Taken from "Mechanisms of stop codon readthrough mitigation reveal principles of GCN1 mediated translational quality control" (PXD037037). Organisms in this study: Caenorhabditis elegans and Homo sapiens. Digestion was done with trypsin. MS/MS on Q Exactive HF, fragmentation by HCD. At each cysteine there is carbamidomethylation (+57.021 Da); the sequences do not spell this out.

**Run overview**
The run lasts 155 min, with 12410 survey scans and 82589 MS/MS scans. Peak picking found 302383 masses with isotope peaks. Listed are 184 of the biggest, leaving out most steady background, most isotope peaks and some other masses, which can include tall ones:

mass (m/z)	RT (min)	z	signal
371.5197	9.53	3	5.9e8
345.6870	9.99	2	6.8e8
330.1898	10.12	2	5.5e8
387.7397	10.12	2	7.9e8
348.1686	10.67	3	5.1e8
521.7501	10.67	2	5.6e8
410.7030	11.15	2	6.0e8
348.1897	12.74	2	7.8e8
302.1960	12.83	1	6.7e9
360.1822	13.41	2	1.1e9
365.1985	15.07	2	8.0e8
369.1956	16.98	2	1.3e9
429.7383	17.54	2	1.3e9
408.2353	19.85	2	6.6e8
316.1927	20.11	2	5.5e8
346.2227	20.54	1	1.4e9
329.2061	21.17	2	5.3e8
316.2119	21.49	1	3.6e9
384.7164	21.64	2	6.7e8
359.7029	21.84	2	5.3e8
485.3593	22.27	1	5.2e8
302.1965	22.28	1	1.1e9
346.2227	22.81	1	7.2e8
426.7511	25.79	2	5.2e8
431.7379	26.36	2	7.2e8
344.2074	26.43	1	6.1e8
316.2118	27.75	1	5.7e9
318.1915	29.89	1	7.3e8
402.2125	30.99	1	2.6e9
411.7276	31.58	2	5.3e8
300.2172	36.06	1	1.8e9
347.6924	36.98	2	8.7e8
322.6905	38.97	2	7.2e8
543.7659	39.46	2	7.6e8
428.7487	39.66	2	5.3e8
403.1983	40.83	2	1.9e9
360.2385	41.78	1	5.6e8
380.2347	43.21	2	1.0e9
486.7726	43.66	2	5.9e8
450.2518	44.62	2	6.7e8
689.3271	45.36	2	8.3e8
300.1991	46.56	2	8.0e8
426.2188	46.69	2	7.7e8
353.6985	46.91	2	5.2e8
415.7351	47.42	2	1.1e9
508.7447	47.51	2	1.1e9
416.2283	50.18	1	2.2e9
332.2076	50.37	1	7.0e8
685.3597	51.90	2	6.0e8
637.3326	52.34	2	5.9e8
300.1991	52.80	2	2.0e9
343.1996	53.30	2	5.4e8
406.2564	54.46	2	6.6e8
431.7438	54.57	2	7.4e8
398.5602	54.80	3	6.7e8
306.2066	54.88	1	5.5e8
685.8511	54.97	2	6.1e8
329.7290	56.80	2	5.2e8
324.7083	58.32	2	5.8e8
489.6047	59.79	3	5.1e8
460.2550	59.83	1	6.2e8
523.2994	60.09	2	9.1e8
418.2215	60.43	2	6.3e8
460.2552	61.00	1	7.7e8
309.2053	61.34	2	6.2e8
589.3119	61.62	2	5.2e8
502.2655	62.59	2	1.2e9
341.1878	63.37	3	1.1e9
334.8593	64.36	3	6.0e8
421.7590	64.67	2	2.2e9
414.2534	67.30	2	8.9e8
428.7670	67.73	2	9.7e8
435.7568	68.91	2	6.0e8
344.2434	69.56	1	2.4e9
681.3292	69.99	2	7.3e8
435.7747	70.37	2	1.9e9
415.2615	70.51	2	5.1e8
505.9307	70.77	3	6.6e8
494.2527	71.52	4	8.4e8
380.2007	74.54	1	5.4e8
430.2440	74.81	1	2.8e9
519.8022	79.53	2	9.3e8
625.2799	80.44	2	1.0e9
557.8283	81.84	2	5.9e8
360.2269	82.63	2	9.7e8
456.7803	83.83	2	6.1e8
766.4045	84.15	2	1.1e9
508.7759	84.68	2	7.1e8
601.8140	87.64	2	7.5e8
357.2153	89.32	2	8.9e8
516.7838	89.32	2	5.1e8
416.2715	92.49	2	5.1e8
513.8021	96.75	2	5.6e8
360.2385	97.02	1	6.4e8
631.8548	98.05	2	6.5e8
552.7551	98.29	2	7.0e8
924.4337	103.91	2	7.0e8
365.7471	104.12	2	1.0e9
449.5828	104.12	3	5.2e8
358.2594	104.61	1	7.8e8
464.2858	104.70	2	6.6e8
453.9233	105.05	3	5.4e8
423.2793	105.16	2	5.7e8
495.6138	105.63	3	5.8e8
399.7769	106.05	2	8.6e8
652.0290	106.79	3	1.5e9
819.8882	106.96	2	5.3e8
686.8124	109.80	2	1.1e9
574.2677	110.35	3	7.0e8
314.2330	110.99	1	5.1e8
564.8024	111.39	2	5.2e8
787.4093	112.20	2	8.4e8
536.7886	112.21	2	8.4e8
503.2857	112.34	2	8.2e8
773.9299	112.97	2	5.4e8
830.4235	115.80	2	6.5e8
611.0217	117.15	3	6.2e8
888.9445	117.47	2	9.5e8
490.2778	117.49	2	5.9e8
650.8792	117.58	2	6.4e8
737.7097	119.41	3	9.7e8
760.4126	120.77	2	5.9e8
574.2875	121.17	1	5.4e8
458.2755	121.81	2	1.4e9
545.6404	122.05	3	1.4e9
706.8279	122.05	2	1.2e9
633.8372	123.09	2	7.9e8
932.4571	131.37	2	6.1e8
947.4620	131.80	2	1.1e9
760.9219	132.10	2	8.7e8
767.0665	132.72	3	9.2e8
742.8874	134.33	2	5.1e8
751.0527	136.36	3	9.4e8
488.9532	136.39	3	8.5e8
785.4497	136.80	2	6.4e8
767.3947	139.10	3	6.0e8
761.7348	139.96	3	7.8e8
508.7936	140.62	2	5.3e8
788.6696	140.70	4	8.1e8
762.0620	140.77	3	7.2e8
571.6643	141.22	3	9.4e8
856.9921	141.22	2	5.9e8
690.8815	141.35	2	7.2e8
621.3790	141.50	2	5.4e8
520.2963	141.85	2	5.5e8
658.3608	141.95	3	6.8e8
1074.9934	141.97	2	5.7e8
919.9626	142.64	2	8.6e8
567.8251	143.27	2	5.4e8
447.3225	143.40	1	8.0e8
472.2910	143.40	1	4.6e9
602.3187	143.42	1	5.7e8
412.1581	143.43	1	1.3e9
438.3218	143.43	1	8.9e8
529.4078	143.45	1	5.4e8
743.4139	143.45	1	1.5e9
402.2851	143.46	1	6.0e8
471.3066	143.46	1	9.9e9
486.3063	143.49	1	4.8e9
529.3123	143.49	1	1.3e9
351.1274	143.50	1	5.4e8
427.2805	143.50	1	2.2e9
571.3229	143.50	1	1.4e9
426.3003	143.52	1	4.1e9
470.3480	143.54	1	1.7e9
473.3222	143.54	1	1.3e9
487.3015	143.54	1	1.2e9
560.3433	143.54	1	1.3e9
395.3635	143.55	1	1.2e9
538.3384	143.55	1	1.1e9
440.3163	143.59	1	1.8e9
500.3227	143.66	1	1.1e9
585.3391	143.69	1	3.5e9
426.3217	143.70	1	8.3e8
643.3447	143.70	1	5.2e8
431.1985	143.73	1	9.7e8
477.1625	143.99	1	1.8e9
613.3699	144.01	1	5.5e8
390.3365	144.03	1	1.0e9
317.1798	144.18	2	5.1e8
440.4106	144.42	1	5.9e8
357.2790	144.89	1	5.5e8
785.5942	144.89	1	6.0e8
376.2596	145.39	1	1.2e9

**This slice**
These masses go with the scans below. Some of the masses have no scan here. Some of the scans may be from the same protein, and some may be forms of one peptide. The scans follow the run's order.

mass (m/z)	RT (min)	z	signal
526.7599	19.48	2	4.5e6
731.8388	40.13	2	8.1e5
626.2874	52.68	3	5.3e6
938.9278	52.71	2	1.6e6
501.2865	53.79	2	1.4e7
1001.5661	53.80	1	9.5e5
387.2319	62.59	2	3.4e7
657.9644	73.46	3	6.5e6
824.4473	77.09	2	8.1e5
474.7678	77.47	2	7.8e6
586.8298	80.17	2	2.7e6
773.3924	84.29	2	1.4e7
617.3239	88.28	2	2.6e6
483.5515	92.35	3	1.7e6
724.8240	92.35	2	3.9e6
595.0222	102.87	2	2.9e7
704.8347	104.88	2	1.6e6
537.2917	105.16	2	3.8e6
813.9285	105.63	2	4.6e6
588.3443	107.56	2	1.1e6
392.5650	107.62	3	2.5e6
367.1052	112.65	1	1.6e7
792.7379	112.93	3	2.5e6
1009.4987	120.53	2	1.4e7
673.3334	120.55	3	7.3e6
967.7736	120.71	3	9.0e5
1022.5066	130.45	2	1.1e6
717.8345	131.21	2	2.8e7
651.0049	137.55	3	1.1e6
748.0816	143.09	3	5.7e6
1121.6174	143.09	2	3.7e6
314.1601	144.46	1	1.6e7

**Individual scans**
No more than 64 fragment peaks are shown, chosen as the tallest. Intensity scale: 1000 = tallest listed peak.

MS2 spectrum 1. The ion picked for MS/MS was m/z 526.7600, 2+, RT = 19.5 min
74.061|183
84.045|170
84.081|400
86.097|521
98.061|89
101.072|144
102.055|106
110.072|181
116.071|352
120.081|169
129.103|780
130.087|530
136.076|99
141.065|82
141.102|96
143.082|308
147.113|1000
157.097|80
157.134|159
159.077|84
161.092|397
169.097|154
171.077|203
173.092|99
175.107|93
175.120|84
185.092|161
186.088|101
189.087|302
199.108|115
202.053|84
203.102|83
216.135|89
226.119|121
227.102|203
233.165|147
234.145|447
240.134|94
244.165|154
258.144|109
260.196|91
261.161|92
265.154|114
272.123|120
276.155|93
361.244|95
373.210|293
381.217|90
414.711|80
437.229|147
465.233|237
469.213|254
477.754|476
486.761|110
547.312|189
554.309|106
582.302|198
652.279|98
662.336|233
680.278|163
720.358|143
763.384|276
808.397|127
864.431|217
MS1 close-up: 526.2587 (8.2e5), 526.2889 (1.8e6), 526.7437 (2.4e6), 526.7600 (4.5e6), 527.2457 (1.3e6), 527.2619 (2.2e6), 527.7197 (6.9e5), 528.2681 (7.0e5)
Sequence: STTTDGETIK - firm, 99%
From: N-alpha-acetyltransferase 40 (CELE_Y38A10A.7, Q95X11)
Peaks accounted for:
- T immonium, 74.061
- E-18 immonium, 84.045
- K-17 immonium, 84.081
- L/I immonium, 86.097
- E immonium, 102.055
- y1-18, 129.103
- y1-17, 130.087
- y1, 147.113
- a2, 161.092
- b2-18, 171.077
- b2, 189.087
- y2, 260.196
- y5-18^2, 265.154
- b3-18, 272.123
- y3, 361.244
- y5, 547.312
- y6, 662.336
- y7, 763.384
- y8, 864.431

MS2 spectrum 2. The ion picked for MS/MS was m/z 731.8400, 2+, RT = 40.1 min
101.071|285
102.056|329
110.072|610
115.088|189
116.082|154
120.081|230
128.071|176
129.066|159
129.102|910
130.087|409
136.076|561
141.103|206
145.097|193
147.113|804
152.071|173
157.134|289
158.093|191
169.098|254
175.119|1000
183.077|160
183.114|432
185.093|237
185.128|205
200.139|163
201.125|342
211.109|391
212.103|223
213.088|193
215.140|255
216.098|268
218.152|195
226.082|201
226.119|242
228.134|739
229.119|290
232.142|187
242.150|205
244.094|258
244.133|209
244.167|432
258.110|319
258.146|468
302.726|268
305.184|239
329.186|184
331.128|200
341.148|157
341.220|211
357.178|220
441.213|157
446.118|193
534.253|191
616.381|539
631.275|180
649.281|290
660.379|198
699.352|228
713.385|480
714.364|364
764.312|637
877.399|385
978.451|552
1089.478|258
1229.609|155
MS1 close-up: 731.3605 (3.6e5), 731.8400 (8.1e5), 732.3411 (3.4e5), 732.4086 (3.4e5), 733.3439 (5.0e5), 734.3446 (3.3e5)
Sequence: INEQTLDDNDSAK - firm, 99%
From: Homeobox protein ceh-20 (ceh-20, P41779)
Peaks accounted for:
- Q immonium, 101.071
- E immonium, 102.056
- y1-18, 129.102
- y1-17, 130.087
- y1, 147.113
- a2, 200.139
- y2-17, 201.125
- b2-17, 211.109
- y2, 218.152
- b2, 228.134
- y3, 305.184
- a3, 329.186
- b3, 357.178
- y5, 534.253
- y6-18, 631.275
- y6, 649.281
- y7, 764.312
- y8, 877.399
- y9, 978.451
- y10-17, 1089.478

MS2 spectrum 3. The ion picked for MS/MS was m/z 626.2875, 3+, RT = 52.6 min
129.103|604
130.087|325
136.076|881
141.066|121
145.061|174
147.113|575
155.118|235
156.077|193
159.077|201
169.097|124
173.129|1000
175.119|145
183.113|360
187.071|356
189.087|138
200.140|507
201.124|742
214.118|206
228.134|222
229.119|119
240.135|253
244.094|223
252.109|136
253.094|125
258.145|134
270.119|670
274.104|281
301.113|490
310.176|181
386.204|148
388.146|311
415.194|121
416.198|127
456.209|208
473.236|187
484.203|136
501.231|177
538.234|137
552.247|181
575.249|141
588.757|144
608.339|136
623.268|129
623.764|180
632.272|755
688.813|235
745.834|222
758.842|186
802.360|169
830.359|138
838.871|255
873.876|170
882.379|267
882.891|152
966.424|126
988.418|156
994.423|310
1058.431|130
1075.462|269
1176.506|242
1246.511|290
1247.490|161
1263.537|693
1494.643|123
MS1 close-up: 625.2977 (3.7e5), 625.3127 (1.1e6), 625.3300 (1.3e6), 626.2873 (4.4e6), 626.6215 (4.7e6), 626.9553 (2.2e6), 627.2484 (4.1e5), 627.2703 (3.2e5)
Sequence: LSGENISTSGERDNFHN - firm, 99%
From: Calponin-homology (CH) domain-containing protein (cpn-3, O01542)
Peaks accounted for:
- internal SG, 145.061
- internal GE-28, 159.077
- a2, 173.129
- b2-18, 183.113
- internal GE, 187.071
- internal ST, 189.087
- internal NI-28, 200.140
- b2, 201.124
- internal NI, 228.134
- b3-18, 240.135
- internal EN, 244.094
- y2-18, 252.109
- y2-17, 253.094
- b3, 258.145
- y2, 270.119
- internal SGE, 274.104
- internal GEN, 301.113
- internal SGEN, 388.146
- a5, 473.236
- b5-17, 484.203
- b5, 501.231
- y9^2, 538.234
- y10^2, 588.757
- y11-18^2, 623.268
- y11-17^2, 623.764
- y11^2, 632.272
- y12^2, 688.813
- y13^2, 745.834
- y6, 802.360
- y15-17^2, 830.359
- y15^2, 838.871
- y16-17^2, 873.876
- y16^2, 882.379
- y8, 988.418
- y9-17, 1058.431
- y9, 1075.462
- y10, 1176.506
- y11-17, 1246.511
- y11, 1263.537

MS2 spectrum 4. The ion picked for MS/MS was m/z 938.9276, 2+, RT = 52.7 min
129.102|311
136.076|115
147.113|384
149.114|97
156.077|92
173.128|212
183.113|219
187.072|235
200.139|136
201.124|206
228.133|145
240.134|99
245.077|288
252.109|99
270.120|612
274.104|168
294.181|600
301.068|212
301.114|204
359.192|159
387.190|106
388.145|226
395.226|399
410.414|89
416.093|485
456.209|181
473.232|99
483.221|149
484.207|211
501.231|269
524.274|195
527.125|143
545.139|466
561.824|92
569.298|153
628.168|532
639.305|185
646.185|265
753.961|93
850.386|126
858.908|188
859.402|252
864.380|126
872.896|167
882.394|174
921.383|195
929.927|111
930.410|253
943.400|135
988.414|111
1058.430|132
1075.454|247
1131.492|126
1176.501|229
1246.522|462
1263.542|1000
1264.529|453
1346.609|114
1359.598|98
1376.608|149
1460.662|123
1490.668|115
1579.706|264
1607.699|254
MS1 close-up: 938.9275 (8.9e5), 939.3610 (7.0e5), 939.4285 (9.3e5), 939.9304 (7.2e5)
The same neutral mass as scan 3, in a different charge state and at about the same time. Shared peaks include that scan's b2, b5, y2, y8, y9, y10, y11 and y16^2.
Sequence: LSGENISTSGERDNFHN - firm, 99%
From: Calponin-homology (CH) domain-containing protein (cpn-3, O01542)
Peaks accounted for:
- a2, 173.128
- b2-18, 183.113
- internal GE, 187.072
- internal NI-28, 200.139
- b2, 201.124
- internal NI, 228.133
- b3-18, 240.134
- y2-18, 252.109
- y2, 270.120
- internal SGE, 274.104
- internal GEN, 301.114
- a4, 359.192
- b4, 387.190
- internal SGEN, 388.145
- b5-18, 483.221
- b5-17, 484.207
- b5, 501.231
- b16-17^2, 864.380
- b16^2, 872.896
- y16^2, 882.394
- precursor-18^2, 929.927
- precursor-17^2, 930.410
- y8, 988.414
- y9-17, 1058.430
- y9, 1075.454
- y10, 1176.501
- y11-17, 1246.522
- y11, 1263.542
- b13, 1346.609
- y12-17, 1359.598
- y12, 1376.608
- b14, 1460.662
- y13, 1490.668
- b15, 1607.699

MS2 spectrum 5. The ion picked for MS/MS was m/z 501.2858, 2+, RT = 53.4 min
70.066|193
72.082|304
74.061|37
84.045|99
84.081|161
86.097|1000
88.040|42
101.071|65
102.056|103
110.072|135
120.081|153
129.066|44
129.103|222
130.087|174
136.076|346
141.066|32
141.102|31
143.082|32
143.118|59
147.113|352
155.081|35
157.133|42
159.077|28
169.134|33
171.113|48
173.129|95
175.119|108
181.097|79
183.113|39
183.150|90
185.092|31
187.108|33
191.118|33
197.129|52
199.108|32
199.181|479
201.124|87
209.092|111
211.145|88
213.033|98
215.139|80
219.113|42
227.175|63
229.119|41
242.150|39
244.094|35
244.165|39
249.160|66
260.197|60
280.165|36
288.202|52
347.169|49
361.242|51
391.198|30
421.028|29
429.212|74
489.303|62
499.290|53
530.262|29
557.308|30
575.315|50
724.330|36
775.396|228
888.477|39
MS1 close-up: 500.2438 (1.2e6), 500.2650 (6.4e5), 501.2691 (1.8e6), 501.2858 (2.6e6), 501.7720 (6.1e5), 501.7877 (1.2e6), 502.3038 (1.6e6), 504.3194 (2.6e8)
Sequence: LIGNDGATLK - firm, 99%
From: KRR1 small subunit processome component (krr-1, O16311)
Peaks accounted for:
- T immonium, 74.061
- K-17 immonium, 84.081
- L/I immonium, 86.097
- D immonium, 88.040
- y1-18, 129.103
- y1-17, 130.087
- y1, 147.113
- a2, 199.181
- b2, 227.175
- internal DGA, 244.094
- y2, 260.197
- y3, 361.242
- y5, 489.303
- y8, 775.396
- y9, 888.477

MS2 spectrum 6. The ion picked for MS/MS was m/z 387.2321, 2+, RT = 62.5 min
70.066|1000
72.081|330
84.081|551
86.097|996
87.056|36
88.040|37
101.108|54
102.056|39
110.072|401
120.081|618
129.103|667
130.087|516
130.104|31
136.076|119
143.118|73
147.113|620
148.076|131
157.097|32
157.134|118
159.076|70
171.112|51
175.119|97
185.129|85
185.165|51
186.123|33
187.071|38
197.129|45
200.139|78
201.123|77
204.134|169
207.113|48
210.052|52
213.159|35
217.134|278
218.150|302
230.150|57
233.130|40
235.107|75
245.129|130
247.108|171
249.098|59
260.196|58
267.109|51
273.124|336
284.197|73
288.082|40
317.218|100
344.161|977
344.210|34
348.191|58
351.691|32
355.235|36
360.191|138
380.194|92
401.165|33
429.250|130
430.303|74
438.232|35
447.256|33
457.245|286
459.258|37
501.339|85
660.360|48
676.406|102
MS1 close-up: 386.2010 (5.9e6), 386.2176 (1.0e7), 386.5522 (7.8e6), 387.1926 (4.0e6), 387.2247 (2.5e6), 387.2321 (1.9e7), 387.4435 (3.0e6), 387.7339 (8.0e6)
Sequence: TGNAAVIK - speculative, 35%
From: Isoform 6 of Microtubule-associated tumor suppressor 1 (MTUS1, Q9ULD2-6, Homo sapiens), if the peptide is right
Peaks accounted for:
- V immonium, 72.081
- K-17 immonium, 84.081
- L/I immonium, 86.097
- N immonium, 87.056
- K immonium, 101.108
- y1-18, 129.103
- y1-17, 130.087
- y1-18+i, 130.104
- y1, 147.113
- b2, 159.076
- a3, 245.129
- y2, 260.196
- b3, 273.124
- internal AVI, 284.197
- b4, 344.161
- internal AAVI, 355.235
- y4, 430.303
- y5, 501.339

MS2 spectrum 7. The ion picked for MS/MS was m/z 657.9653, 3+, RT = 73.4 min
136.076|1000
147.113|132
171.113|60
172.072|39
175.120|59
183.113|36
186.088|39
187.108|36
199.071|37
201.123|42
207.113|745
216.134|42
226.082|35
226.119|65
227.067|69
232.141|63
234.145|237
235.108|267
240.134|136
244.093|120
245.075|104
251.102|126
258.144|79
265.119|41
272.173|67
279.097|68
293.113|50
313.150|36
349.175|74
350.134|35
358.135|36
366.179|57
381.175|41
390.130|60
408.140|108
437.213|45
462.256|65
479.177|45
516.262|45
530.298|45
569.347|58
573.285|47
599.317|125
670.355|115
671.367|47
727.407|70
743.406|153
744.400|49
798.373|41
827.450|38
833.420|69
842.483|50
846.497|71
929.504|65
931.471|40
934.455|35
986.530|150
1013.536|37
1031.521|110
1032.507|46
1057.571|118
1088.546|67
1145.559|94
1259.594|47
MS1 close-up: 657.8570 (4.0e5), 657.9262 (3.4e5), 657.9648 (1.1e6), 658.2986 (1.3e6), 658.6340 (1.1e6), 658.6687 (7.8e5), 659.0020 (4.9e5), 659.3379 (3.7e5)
Sequence: AYEDYANGGPTYAHLDSK - firm, 99%
From: Heat shock protein 110 (hsp-110, Q05036)
Peaks accounted for:
- Y immonium, 136.076
- y1, 147.113
- internal NG, 172.072
- internal AN, 186.088
- a2, 207.113
- y2-18, 216.134
- internal ED-18, 227.067
- y2, 234.145
- b2, 235.108
- internal ED, 245.075
- internal DY-28, 251.102
- internal TY, 265.119
- internal DY, 279.097
- internal YE, 293.113
- internal GGPT, 313.150
- y3, 349.175
- internal DYA, 350.134
- internal HLD, 366.179
- internal YED-18, 390.130
- internal YED, 408.140
- internal AHLD, 437.213
- y4, 462.256
- b4, 479.177
- y9^2, 516.262
- y11^2, 573.285
- y5, 599.317
- y6, 670.355
- y7, 833.420
- y8, 934.455
- y9, 1031.521
- y10, 1088.546
- y11, 1145.559
- y12, 1259.594

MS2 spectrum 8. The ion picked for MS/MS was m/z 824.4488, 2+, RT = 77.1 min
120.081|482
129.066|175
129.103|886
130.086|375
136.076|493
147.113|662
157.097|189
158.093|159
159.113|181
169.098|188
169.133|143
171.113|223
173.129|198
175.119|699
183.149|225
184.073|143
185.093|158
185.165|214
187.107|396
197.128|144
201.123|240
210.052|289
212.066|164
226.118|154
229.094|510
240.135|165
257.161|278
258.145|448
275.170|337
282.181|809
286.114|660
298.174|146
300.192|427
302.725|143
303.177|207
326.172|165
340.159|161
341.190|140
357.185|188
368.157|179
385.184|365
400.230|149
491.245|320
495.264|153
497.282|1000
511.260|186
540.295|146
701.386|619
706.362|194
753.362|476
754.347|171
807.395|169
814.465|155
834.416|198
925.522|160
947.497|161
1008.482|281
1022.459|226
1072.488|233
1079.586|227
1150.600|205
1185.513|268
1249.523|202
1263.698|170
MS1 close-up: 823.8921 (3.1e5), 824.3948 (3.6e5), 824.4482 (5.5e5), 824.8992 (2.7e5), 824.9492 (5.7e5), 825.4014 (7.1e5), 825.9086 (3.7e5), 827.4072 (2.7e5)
Sequence: NNGVLAHQLPISEQK - firm, 99%
From: ER membrane protein complex subunit 1 (emc-1, H2L0C0)
Peaks accounted for:
- y1-18, 129.103
- y1-17, 130.086
- y1, 147.113
- b2-17, 212.066
- b2, 229.094
- y2-18, 257.161
- y2-17, 258.145
- y2, 275.170
- b3, 286.114
- internal PIS, 298.174
- a4, 357.185
- b4-17, 368.157
- b4, 385.184
- y4, 491.245
- y9^2, 540.295
- y6, 701.386
- b7, 706.362
- y7, 814.465
- b8, 834.416
- b9, 947.497
- y9, 1079.586
- y10, 1150.600
- y11, 1263.698

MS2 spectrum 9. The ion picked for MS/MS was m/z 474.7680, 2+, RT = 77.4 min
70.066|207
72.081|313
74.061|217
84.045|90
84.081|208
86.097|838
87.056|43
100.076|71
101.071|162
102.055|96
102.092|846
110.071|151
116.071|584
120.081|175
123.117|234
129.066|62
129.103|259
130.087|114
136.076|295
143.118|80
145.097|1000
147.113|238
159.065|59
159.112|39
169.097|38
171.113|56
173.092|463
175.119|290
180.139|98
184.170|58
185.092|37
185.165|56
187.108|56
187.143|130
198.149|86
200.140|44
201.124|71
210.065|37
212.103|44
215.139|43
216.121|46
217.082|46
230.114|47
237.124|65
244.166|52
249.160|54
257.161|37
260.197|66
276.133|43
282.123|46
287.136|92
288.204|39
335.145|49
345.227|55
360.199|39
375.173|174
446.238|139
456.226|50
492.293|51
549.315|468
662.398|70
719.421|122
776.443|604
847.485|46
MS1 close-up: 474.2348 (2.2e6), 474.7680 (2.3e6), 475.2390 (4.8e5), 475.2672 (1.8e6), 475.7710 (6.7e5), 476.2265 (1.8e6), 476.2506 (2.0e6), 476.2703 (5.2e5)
Sequence: TAGGIGFAVR - firm, 99%
From: Calponin-homology (CH) domain-containing protein (cpn-3, O01542)
Peaks accounted for:
- V immonium, 72.081
- a1, 74.061
- L/I immonium, 86.097
- internal AG-28, 101.071
- F immonium, 120.081
- internal AG, 129.066
- internal GI-28, 143.118
- a2, 145.097
- internal GI, 171.113
- b2, 173.092
- y1, 175.119
- b3-18, 212.103
- b3, 230.114
- y2-17, 257.161
- internal GFA, 276.133
- b4, 287.136
- y3, 345.227
- y4, 492.293
- y5, 549.315
- y6, 662.398
- y7, 719.421
- y8, 776.443
- y9, 847.485

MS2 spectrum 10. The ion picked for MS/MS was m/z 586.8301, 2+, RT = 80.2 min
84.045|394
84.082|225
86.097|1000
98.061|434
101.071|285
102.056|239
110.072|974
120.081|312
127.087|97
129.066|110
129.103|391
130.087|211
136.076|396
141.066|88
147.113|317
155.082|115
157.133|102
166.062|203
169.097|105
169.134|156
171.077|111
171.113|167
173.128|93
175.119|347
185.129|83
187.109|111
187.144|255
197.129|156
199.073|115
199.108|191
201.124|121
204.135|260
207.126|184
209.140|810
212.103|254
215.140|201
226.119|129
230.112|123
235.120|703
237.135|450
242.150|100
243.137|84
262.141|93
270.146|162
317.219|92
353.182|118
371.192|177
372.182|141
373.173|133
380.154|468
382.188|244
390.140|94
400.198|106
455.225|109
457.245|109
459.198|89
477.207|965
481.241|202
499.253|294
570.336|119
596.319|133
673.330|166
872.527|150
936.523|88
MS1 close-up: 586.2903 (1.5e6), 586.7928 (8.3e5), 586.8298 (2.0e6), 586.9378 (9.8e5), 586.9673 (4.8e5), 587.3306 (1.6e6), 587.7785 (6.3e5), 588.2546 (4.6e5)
Sequence: HVYPVM[Oxidation]LIGK - firm, 99%
From: ER membrane protein complex subunit 1 (emc-1, H2L0C0)
Peaks accounted for:
- K-17 immonium, 84.082
- L/I immonium, 86.097
- H immonium, 110.072
- y1-18, 129.103
- y1-17, 130.087
- Y immonium, 136.076
- y1, 147.113
- y2-17, 187.109
- y2, 204.135
- a2, 209.140
- b2, 237.135
- y3, 317.219
- b6^2, 372.182
- b3-18, 382.188
- b3, 400.198
- internal PVM[Oxidation]L, 457.245
- internal PVM[Oxidation]LI, 570.336
- b5, 596.319
- y8-64, 872.527
- y8, 936.523

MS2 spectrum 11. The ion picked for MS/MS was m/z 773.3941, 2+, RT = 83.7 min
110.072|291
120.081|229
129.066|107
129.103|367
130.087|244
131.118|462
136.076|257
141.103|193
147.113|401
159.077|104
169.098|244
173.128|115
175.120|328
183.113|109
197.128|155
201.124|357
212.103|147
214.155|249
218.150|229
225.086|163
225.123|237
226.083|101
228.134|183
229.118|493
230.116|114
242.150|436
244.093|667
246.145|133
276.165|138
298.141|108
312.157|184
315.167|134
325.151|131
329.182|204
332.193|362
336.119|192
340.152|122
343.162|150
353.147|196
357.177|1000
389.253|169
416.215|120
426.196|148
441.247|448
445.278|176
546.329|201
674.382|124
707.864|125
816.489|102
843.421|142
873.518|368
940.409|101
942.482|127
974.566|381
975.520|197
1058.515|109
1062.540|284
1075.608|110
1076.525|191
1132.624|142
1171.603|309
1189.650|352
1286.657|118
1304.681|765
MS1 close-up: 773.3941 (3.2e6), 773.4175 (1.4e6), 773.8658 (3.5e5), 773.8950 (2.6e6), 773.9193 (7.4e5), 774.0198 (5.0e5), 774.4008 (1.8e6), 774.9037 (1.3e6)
Sequence: LDNM[Oxidation]LVAEGVAGPDK isolated at M+1 - good, 85%
From: Homeobox protein ceh-20 (ceh-20, P41779)
Peaks accounted for:
- y1-18, 129.103
- y1-17, 130.087
- y1, 147.113
- a2, 201.124
- b2, 229.118
- a3, 315.167
- b3-18, 325.151
- b3, 343.162
- y4, 416.215
- b4-64, 426.196
- y9, 843.421
- y10, 942.482
- b10, 1058.515

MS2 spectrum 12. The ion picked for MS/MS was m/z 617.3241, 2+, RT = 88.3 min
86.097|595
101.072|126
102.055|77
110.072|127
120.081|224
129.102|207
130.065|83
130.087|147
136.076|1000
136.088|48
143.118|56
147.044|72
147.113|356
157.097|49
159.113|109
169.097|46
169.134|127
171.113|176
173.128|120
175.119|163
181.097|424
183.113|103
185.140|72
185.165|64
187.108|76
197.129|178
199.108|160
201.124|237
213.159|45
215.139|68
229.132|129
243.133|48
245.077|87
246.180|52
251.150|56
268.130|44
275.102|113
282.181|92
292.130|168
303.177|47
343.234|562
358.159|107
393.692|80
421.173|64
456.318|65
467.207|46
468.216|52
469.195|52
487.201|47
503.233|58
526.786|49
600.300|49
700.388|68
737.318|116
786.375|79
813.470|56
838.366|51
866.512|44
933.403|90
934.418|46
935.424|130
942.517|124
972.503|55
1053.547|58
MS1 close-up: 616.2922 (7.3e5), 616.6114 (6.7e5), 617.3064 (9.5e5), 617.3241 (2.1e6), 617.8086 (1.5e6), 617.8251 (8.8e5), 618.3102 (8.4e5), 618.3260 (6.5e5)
Sequence: YQEIDEIPVK - firm, 99%
From: Sulfatase domain-containing protein (CELE_Y41E3.1, O62436)
Peaks accounted for:
- L/I immonium, 86.097
- Q immonium, 101.072
- E immonium, 102.055
- y1-18, 129.102
- y1-17, 130.087
- Y immonium, 136.076
- y1, 147.113
- internal PV-28, 169.134
- internal PV, 197.129
- internal EI-28, 215.139
- internal EI, 243.133
- internal DE, 245.077
- y2, 246.180
- b2-17, 275.102
- b2, 292.130
- y3, 343.234
- internal EID, 358.159
- b3, 421.173
- y4, 456.318
- internal EIDE, 487.201
- y9-18^2, 526.786
- y6, 700.388
- y7, 813.470
- y8, 942.517
- y9-17, 1053.547

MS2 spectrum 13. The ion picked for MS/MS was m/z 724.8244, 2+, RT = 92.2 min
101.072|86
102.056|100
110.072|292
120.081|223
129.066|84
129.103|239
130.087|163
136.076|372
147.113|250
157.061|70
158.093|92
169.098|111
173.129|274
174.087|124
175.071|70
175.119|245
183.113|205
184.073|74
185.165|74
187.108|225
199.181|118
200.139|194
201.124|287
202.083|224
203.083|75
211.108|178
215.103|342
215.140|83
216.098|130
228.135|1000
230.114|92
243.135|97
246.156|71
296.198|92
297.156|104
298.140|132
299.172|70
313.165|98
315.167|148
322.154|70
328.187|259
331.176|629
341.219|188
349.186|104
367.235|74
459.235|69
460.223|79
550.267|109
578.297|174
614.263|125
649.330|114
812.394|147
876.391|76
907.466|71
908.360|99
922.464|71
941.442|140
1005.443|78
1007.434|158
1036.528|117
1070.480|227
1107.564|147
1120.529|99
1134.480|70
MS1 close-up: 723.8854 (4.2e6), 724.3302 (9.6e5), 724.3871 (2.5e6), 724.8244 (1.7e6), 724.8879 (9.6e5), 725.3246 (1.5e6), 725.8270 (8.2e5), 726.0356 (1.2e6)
Sequence: NSLEEYVYEM[Oxidation]R - firm, 99%
From: Heat shock protein 110 (hsp-110, Q05036)
Peaks accounted for:
- E immonium, 102.056
- Y immonium, 136.076
- y1-17, 158.093
- a2, 174.087
- y1, 175.119
- b2-18, 184.073
- b2, 202.083
- b3-18, 297.156
- b3-17, 298.140
- b3, 315.167
- y2, 322.154
- y4, 614.263
- y5-64, 649.330
- y6-64, 812.394
- y6, 876.391
- y7-64, 941.442
- y7, 1005.443
- y8-64, 1070.480
- y8, 1134.480

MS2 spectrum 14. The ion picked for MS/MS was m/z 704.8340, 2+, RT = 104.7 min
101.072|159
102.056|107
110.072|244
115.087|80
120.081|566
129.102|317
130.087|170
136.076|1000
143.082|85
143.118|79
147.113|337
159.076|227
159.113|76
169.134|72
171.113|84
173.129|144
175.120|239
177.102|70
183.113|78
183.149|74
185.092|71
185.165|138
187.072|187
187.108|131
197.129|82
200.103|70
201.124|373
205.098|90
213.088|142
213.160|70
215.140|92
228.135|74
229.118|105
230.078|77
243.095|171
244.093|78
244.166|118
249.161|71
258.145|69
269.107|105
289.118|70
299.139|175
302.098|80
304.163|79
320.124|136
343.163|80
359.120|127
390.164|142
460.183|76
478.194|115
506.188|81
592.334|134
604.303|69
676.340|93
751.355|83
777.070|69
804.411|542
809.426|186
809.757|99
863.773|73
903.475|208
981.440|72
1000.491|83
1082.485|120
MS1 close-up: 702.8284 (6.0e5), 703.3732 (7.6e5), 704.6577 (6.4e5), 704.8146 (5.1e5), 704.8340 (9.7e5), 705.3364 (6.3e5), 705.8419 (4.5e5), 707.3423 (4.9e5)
Sequence: DADGFVPDLSGSTK - firm, 99%
From: Sulfatase domain-containing protein (CELE_Y41E3.1, O62436)
Peaks accounted for:
- F immonium, 120.081
- y1-18, 129.102
- y1-17, 130.087
- y1, 147.113
- a2, 159.076
- b2, 187.072
- internal ADG, 244.093
- internal LSG, 258.145
- b3, 302.098
- internal GFV, 304.163
- internal DGF, 320.124
- b4, 359.120
- a5, 478.194
- b5, 506.188
- y6, 592.334
- y8, 804.411
- y9, 903.475

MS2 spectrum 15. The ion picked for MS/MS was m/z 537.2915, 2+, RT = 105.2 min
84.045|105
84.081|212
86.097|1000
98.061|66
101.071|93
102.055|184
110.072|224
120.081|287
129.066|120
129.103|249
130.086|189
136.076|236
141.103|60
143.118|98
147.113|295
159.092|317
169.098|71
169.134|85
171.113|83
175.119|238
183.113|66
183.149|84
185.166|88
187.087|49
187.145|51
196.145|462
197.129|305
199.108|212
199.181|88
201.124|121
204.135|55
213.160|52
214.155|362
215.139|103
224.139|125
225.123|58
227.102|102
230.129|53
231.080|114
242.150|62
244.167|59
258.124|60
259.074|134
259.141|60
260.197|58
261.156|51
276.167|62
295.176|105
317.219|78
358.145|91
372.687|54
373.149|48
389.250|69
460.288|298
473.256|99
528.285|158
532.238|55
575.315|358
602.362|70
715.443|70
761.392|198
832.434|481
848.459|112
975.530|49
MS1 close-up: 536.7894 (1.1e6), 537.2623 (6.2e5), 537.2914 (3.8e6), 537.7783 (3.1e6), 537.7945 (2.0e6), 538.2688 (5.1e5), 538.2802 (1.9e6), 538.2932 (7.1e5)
Sequence: QIAWDALTR - firm, 99%
From: Uridine 5'-monophosphate synthase (umps-1, G5EDZ2)
Peaks accounted for:
- Q-17 immonium, 84.045
- L/I immonium, 86.097
- a1, 101.071
- W immonium, 159.092
- y1, 175.119
- internal LT-28, 187.145
- internal LT-18, 197.129
- a2, 214.155
- internal LT, 215.139
- b2-18, 224.139
- b2-17, 225.123
- internal AW-28, 230.129
- b2, 242.150
- internal AW, 258.124
- y2-17, 259.141
- y2, 276.167
- b3-18, 295.176
- y6-17^2, 372.687
- internal AWD, 373.149
- y3, 389.250
- y4, 460.288
- y8^2, 473.256
- precursor-18^2, 528.285
- y5, 575.315
- y6, 761.392
- y7, 832.434

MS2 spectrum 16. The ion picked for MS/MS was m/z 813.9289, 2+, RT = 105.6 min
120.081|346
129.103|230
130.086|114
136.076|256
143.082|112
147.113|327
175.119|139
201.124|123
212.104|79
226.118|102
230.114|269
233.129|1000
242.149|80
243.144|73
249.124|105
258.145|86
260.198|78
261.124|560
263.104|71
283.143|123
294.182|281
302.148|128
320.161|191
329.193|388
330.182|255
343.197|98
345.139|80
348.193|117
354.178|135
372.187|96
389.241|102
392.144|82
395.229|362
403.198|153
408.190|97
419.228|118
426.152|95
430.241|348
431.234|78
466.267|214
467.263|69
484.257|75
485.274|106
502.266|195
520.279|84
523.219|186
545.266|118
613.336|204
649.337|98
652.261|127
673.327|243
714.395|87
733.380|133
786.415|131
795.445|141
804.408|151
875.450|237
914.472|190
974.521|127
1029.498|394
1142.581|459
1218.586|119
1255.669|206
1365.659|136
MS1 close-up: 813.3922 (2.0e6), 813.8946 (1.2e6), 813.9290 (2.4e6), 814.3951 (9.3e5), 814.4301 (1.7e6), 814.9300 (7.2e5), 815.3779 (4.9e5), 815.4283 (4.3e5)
Sequence: AATQLLDQIQDTPGR - firm, 99%
From: Adr-2-binding protein 1 (adbp-1, G5EDW1)
Peaks accounted for:
- b2, 143.082
- y1, 175.119
- b3-18, 226.118
- y3, 329.193
- internal TQL, 343.197
- internal QDT, 345.139
- b4-18, 354.178
- b4, 372.187
- y4, 430.241
- b5-18, 467.263
- b5, 485.274
- y5, 545.266
- y6, 673.327
- y7, 786.415
- y8, 914.472
- y9, 1029.498
- y10, 1142.581
- y11, 1255.669

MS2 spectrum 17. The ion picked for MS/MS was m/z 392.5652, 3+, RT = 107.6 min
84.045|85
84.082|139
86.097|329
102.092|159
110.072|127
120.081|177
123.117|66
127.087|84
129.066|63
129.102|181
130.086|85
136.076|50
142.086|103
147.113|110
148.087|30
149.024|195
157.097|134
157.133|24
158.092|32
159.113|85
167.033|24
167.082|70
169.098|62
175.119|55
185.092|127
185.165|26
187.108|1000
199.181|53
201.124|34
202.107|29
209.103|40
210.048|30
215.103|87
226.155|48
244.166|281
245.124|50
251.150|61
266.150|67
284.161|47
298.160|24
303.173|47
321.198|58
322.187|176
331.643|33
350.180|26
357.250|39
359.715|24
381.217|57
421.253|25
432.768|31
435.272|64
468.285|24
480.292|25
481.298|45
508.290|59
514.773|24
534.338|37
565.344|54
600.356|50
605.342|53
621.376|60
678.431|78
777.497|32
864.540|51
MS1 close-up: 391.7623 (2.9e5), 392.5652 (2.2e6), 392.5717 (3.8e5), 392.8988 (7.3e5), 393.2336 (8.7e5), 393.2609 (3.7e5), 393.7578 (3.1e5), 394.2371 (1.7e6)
Sequence: DVPSVIAHLPK - firm, 99%
From: B3/B4 tRNA-binding domain-containing protein (CELE_Y54E10A.6, Q9N3F2)
Peaks accounted for:
- K-17 immonium, 84.082
- L/I immonium, 86.097
- H immonium, 110.072
- y1-18, 129.102
- y1-17, 130.086
- y1, 147.113
- internal PS-28, 157.097
- internal PS-18, 167.082
- internal PS, 185.092
- a2, 187.108
- internal AH, 209.103
- b2, 215.103
- y2-18, 226.155
- y2, 244.166
- internal HL, 251.150
- a3, 284.161
- y9^3, 321.198
- internal IAH, 322.187
- y3, 357.250
- internal VIAH, 421.253
- y8^2, 432.768
- internal IAHL, 435.272
- internal PSVIA, 468.285
- y9^2, 481.298
- y5, 565.344
- internal PSVIAH, 605.342
- y6, 678.431
- y7, 777.497
- y8, 864.540

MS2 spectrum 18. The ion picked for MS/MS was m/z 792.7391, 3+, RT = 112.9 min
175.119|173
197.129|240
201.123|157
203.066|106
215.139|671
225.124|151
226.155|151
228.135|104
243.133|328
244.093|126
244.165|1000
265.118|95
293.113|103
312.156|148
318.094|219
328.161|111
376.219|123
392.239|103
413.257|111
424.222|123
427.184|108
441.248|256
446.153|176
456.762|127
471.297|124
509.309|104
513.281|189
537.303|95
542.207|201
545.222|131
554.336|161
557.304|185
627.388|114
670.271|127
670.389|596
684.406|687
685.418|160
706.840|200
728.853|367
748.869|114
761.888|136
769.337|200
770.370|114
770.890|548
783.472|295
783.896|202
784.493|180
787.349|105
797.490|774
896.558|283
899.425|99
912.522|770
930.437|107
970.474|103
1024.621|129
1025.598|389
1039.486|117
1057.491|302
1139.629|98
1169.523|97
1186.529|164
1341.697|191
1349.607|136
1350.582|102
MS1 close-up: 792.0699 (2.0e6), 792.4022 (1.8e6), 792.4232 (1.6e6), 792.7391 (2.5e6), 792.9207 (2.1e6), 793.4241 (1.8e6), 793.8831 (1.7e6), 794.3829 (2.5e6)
Sequence: RTELGIIELYEGTEEQHTQK isolated at M+2 - firm, 99%
From: ER membrane protein complex subunit 1 (emc-1, H2L0C0)
Peaks accounted for:
- y3, 376.219
- b7^2, 392.239
- b8^2, 456.762
- y4, 513.281
- b5, 557.304
- b6, 670.389
- y6, 770.370
- b7, 783.472
- y7, 899.425
- b8, 912.522
- b9, 1025.598
- y9-18, 1039.486
- y9, 1057.491
- y10, 1186.529
- y11, 1349.607

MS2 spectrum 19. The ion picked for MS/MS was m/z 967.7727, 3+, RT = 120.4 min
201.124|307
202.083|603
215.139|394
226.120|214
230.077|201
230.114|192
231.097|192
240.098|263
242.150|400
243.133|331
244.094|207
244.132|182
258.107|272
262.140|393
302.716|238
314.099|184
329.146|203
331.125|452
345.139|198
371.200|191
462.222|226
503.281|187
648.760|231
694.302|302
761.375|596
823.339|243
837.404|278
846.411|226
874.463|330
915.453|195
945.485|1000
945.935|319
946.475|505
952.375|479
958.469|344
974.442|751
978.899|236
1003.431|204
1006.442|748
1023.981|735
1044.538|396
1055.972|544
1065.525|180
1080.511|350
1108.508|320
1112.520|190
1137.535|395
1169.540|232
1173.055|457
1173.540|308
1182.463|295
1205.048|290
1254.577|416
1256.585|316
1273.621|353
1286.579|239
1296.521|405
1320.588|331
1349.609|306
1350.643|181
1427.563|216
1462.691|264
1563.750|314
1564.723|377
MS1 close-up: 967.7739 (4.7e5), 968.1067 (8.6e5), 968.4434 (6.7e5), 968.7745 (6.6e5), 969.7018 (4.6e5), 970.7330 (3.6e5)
Sequence: NREFM[Oxidation]EETENMSIDNVAIEEQIDK isolated at M+1 - firm, 99%
From: Nucleoporin p58/p45 (npp-4, Q9XWK3)
Peaks accounted for:
- y2-18, 244.132
- y2, 262.140
- internal DNV, 329.146
- internal TEN, 345.139
- y4, 503.281
- b10^2, 648.760
- b5, 694.302
- y6, 761.375
- b6, 823.339
- y7, 874.463
- y8, 945.485
- b7, 952.375
- y9, 1044.538
- b9, 1182.463
- y11-17, 1256.585
- y11, 1273.621
- b10, 1296.521
- b11, 1427.563

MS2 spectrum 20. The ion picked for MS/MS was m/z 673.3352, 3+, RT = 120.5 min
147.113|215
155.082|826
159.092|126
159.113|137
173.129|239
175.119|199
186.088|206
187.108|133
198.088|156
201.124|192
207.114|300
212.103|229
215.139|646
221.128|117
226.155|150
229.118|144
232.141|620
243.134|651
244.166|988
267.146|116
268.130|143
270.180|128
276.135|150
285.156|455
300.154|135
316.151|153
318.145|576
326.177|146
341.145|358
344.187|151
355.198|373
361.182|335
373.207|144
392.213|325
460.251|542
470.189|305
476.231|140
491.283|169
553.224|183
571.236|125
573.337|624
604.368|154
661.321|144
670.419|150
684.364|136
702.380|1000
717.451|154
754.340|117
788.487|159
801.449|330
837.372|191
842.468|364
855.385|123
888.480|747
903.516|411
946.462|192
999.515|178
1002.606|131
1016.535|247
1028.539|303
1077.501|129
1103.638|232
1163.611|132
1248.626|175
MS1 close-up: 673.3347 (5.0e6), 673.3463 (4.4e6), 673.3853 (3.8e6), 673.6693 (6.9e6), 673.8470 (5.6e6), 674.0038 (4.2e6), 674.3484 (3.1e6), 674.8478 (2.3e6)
Sequence: QGVPNEETFQSVELVEGR - firm, 99%
From: Calponin-homology (CH) domain-containing protein (cpn-3, O01542)
Peaks accounted for:
- y1, 175.119
- b2, 186.088
- y2, 232.141
- b3-18, 267.146
- b3-17, 268.130
- b3, 285.156
- internal SVE, 316.151
- internal PNE, 341.145
- y3, 361.182
- y4, 460.251
- internal PNEE, 470.189
- internal PNEET, 571.236
- y5, 573.337
- y6-18, 684.364
- y6, 702.380
- b7, 754.340
- y7, 801.449
- b8-18, 837.372
- b8, 855.385
- y8, 888.480
- y9-17, 999.515
- y9, 1016.535
- y10, 1163.611
Apparently also in the isolation window: LETVDALLVTGSK (2+, m/z 673.38): y1 147.113, b2 243.134, y4 392.213, y5 491.283, y6 604.368, y7 717.451, y8 788.487, y9 903.516, y11 1103.638

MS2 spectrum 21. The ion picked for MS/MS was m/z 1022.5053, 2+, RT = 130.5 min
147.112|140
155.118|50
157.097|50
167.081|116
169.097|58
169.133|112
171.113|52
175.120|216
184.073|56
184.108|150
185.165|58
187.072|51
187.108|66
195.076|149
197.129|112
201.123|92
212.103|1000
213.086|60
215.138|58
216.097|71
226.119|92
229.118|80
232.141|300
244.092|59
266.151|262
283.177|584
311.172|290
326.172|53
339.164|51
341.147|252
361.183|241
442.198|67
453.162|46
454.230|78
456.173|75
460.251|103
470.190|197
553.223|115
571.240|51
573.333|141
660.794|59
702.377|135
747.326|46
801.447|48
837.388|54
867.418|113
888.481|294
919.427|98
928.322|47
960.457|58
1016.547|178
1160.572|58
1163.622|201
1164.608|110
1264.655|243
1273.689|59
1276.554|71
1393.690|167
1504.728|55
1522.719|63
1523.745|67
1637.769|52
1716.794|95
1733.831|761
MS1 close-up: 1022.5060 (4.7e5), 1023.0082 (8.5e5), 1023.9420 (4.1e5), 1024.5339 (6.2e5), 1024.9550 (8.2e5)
Relative to scan 20, the neutral mass is about 26.01 Da heavier. The peaks in common include that scan's y3, y4, y5, y6, y7, y8, y9 and y10. Shifted by that mass: that scan's b2 to 212.103, b3 to 311.172.
Sequence: [Delta:H(2)C(2)]-QGVPNEETFQSVELVEGR - good, 90%
From: Calponin-homology (CH) domain-containing protein (cpn-3, O01542)
Peaks accounted for:
- internal GV, 157.097
- internal SV-18, 169.097
- internal VP-28, 169.133
- y1, 175.120
- a2, 184.108
- internal EG, 187.072
- internal SV, 187.108
- b2-17, 195.076
- internal VP, 197.129
- internal VE-28, 201.123
- b2, 212.103
- internal QS, 216.097
- internal VE, 229.118
- y2, 232.141
- internal NE, 244.092
- a3, 283.177
- b3, 311.172
- internal PNE, 341.147
- y3, 361.183
- y4, 460.251
- internal PNEE, 470.190
- internal PNEET, 571.240
- y5, 573.333
- y6, 702.377
- y7, 801.447
- y15^2, 867.418
- y8, 888.481
- y9, 1016.547
- y10, 1163.622
- y11, 1264.655
- y12, 1393.690
- y13-18, 1504.728
- y13, 1522.719
- y15-17, 1716.794
- y15, 1733.831

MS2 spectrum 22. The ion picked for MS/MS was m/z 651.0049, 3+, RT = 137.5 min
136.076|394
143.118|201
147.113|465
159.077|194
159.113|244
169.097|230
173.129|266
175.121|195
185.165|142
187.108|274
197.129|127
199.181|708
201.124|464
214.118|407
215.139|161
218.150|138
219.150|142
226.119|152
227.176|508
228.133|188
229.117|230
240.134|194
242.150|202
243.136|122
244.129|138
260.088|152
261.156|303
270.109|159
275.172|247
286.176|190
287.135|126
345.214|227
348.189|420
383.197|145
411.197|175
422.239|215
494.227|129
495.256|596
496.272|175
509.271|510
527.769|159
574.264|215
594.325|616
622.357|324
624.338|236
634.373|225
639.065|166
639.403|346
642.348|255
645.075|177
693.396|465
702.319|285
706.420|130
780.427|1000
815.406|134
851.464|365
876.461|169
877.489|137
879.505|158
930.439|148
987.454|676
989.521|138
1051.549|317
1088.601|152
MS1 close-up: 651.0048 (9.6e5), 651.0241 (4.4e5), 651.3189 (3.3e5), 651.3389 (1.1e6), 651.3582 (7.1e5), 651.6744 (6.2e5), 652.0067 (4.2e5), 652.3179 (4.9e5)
Sequence: TTAHYQLDGLASVVFSNK - firm, 99%
From: ER membrane protein complex subunit 1 (emc-1, H2L0C0)
Peaks accounted for:
- Y immonium, 136.076
- y1, 147.113
- internal GLA, 242.150
- y2-17, 244.129
- y2, 261.156
- internal SVV, 286.176
- y3, 348.189
- b4, 411.197
- b9^2, 494.227
- y4, 495.256
- b5, 574.264
- y5, 594.325
- y6, 693.396
- b6, 702.319
- y7, 780.427
- b7, 815.406
- y8, 851.464
- b8, 930.439
- b9, 987.454

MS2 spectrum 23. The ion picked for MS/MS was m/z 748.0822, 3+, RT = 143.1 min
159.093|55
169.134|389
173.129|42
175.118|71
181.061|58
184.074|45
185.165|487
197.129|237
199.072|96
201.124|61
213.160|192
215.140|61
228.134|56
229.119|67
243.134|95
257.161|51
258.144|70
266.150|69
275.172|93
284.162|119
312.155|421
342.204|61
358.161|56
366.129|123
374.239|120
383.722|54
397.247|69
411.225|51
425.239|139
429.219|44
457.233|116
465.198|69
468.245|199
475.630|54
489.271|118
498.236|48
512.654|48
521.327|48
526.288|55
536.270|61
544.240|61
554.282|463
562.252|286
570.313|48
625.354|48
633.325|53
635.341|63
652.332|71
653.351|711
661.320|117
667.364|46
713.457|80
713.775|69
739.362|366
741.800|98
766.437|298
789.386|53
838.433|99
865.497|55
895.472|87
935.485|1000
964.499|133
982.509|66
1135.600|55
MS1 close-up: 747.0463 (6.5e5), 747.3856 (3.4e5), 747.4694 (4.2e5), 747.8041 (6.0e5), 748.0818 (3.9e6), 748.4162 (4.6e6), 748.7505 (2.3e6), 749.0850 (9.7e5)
Sequence: LVPVDLEVIESIPVSYDVQK - good, 95%; LVPVDELVIESIPVSYDVQK - speculative, 5%
The order of two neighbouring residues is in doubt.
From: Heat shock protein 110 (hsp-110, Q05036)
Fragments explained for the first candidate:
- a2, 185.165
- b2, 213.160
- y2-18, 257.161
- y2-17, 258.144
- internal PVS-18, 266.150
- y2, 275.172
- internal PVS, 284.162
- internal PVD, 312.155
- internal LEV, 342.204
- internal DLE, 358.161
- internal SYD, 366.129
- y3, 374.239
- internal SIPV, 397.247
- internal VPVD, 411.225
- internal PVDL, 425.239
- internal VDLE, 457.233
- internal VSYD, 465.198
- y8^2, 468.245
- y4, 489.271
- internal PVDLE, 554.282
- internal PVSYD, 562.252
- y5, 652.332
- internal PVDLEV, 653.351
- internal PVSYDV, 661.320
- y6, 739.362
- b7, 766.437
- y7, 838.433
- b8, 865.497
- y8, 935.485
- y10, 1135.600

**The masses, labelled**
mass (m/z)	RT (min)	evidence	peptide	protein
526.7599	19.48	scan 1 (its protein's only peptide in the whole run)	STTTDGETIK	N-alpha-acetyltransferase 40 (Q95X11) (rests on one peptide)
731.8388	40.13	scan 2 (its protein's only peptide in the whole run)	INEQTLDDNDSAK	ceh-20 (rests on one peptide)
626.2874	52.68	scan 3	LSGENISTSGERDNFHN	cpn-3
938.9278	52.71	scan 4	LSGENISTSGERDNFHN	cpn-3
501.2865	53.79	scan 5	LIGNDGATLK	krr-1
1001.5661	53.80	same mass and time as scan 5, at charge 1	LIGNDGATLK	krr-1
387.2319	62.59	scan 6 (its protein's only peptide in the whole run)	TGNAAVIK (only a guess)	MTUS1, if the peptide is right (rests on one peptide)
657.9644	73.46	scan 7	AYEDYANGGPTYAHLDSK	hsp-110
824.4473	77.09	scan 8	NNGVLAHQLPISEQK	emc-1
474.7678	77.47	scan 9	TAGGIGFAVR	cpn-3
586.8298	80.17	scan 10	HVYPVM[Oxidation]LIGK	emc-1
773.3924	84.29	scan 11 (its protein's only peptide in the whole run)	LDNM[Oxidation]LVAEGVAGPDK isolated at M+1	ceh-20 (rests on one peptide)
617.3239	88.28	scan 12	YQEIDEIPVK	Sulfatase domain-containing protein (O62436)
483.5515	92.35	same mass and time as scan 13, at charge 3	NSLEEYVYEM[Oxidation]R	hsp-110
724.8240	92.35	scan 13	NSLEEYVYEM[Oxidation]R	hsp-110
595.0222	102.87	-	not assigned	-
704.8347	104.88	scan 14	DADGFVPDLSGSTK	Sulfatase domain-containing protein (O62436)
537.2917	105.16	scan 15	QIAWDALTR	umps-1
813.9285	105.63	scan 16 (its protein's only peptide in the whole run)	AATQLLDQIQDTPGR	adbp-1 (rests on one peptide)
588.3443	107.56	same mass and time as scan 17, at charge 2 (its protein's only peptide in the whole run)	DVPSVIAHLPK	B3/B4 tRNA-binding domain-containing protein (Q9N3F2) (rests on one peptide)
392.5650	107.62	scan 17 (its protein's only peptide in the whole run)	DVPSVIAHLPK	B3/B4 tRNA-binding domain-containing protein (Q9N3F2) (rests on one peptide)
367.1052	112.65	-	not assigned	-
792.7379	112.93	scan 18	RTELGIIELYEGTEEQHTQK isolated at M+2	emc-1
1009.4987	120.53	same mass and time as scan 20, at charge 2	QGVPNEETFQSVELVEGR	cpn-3
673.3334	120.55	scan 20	QGVPNEETFQSVELVEGR	cpn-3
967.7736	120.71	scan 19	NREFM[Oxidation]EETENMSIDNVAIEEQIDK isolated at M+1	npp-4
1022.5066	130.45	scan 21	[Delta:H(2)C(2)]-QGVPNEETFQSVELVEGR	cpn-3
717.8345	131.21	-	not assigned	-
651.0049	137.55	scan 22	TTAHYQLDGLASVVFSNK	emc-1
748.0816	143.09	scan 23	LVPVDLEVIESIPVSYDVQK	hsp-110
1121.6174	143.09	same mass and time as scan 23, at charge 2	LVPVDLEVIESIPVSYDVQK	hsp-110
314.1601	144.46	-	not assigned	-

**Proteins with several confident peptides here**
- Scans 2 and 11: 2 peptides of Homeobox protein ceh-20 (ceh-20, P41779). These scans cover residues 19-31 and 75-89 of its 338 residues.
- Scans 3, 4, 9, 20 and 21: 3 peptides of Calponin-homology (CH) domain-containing protein (cpn-3, O01542). These scans cover residues 6-15, 37-53 and 99-116 of its 142 residues.
- Scans 7, 13 and 23: 3 peptides of Heat shock protein 110 (hsp-110, Q05036). These scans cover residues 536-555, 578-588 and 671-688 of its 776 residues.
- Scans 8, 10, 18 and 22: 4 peptides of ER membrane protein complex subunit 1 (emc-1, H2L0C0). These scans cover residues 111-125, 535-552, 592-601 and 752-771 of its 946 residues.
- Scans 12 and 14: 2 peptides of Sulfatase domain-containing protein (CELE_Y41E3.1, O62436). These scans cover residues 46-55 and 600-613 of its 682 residues.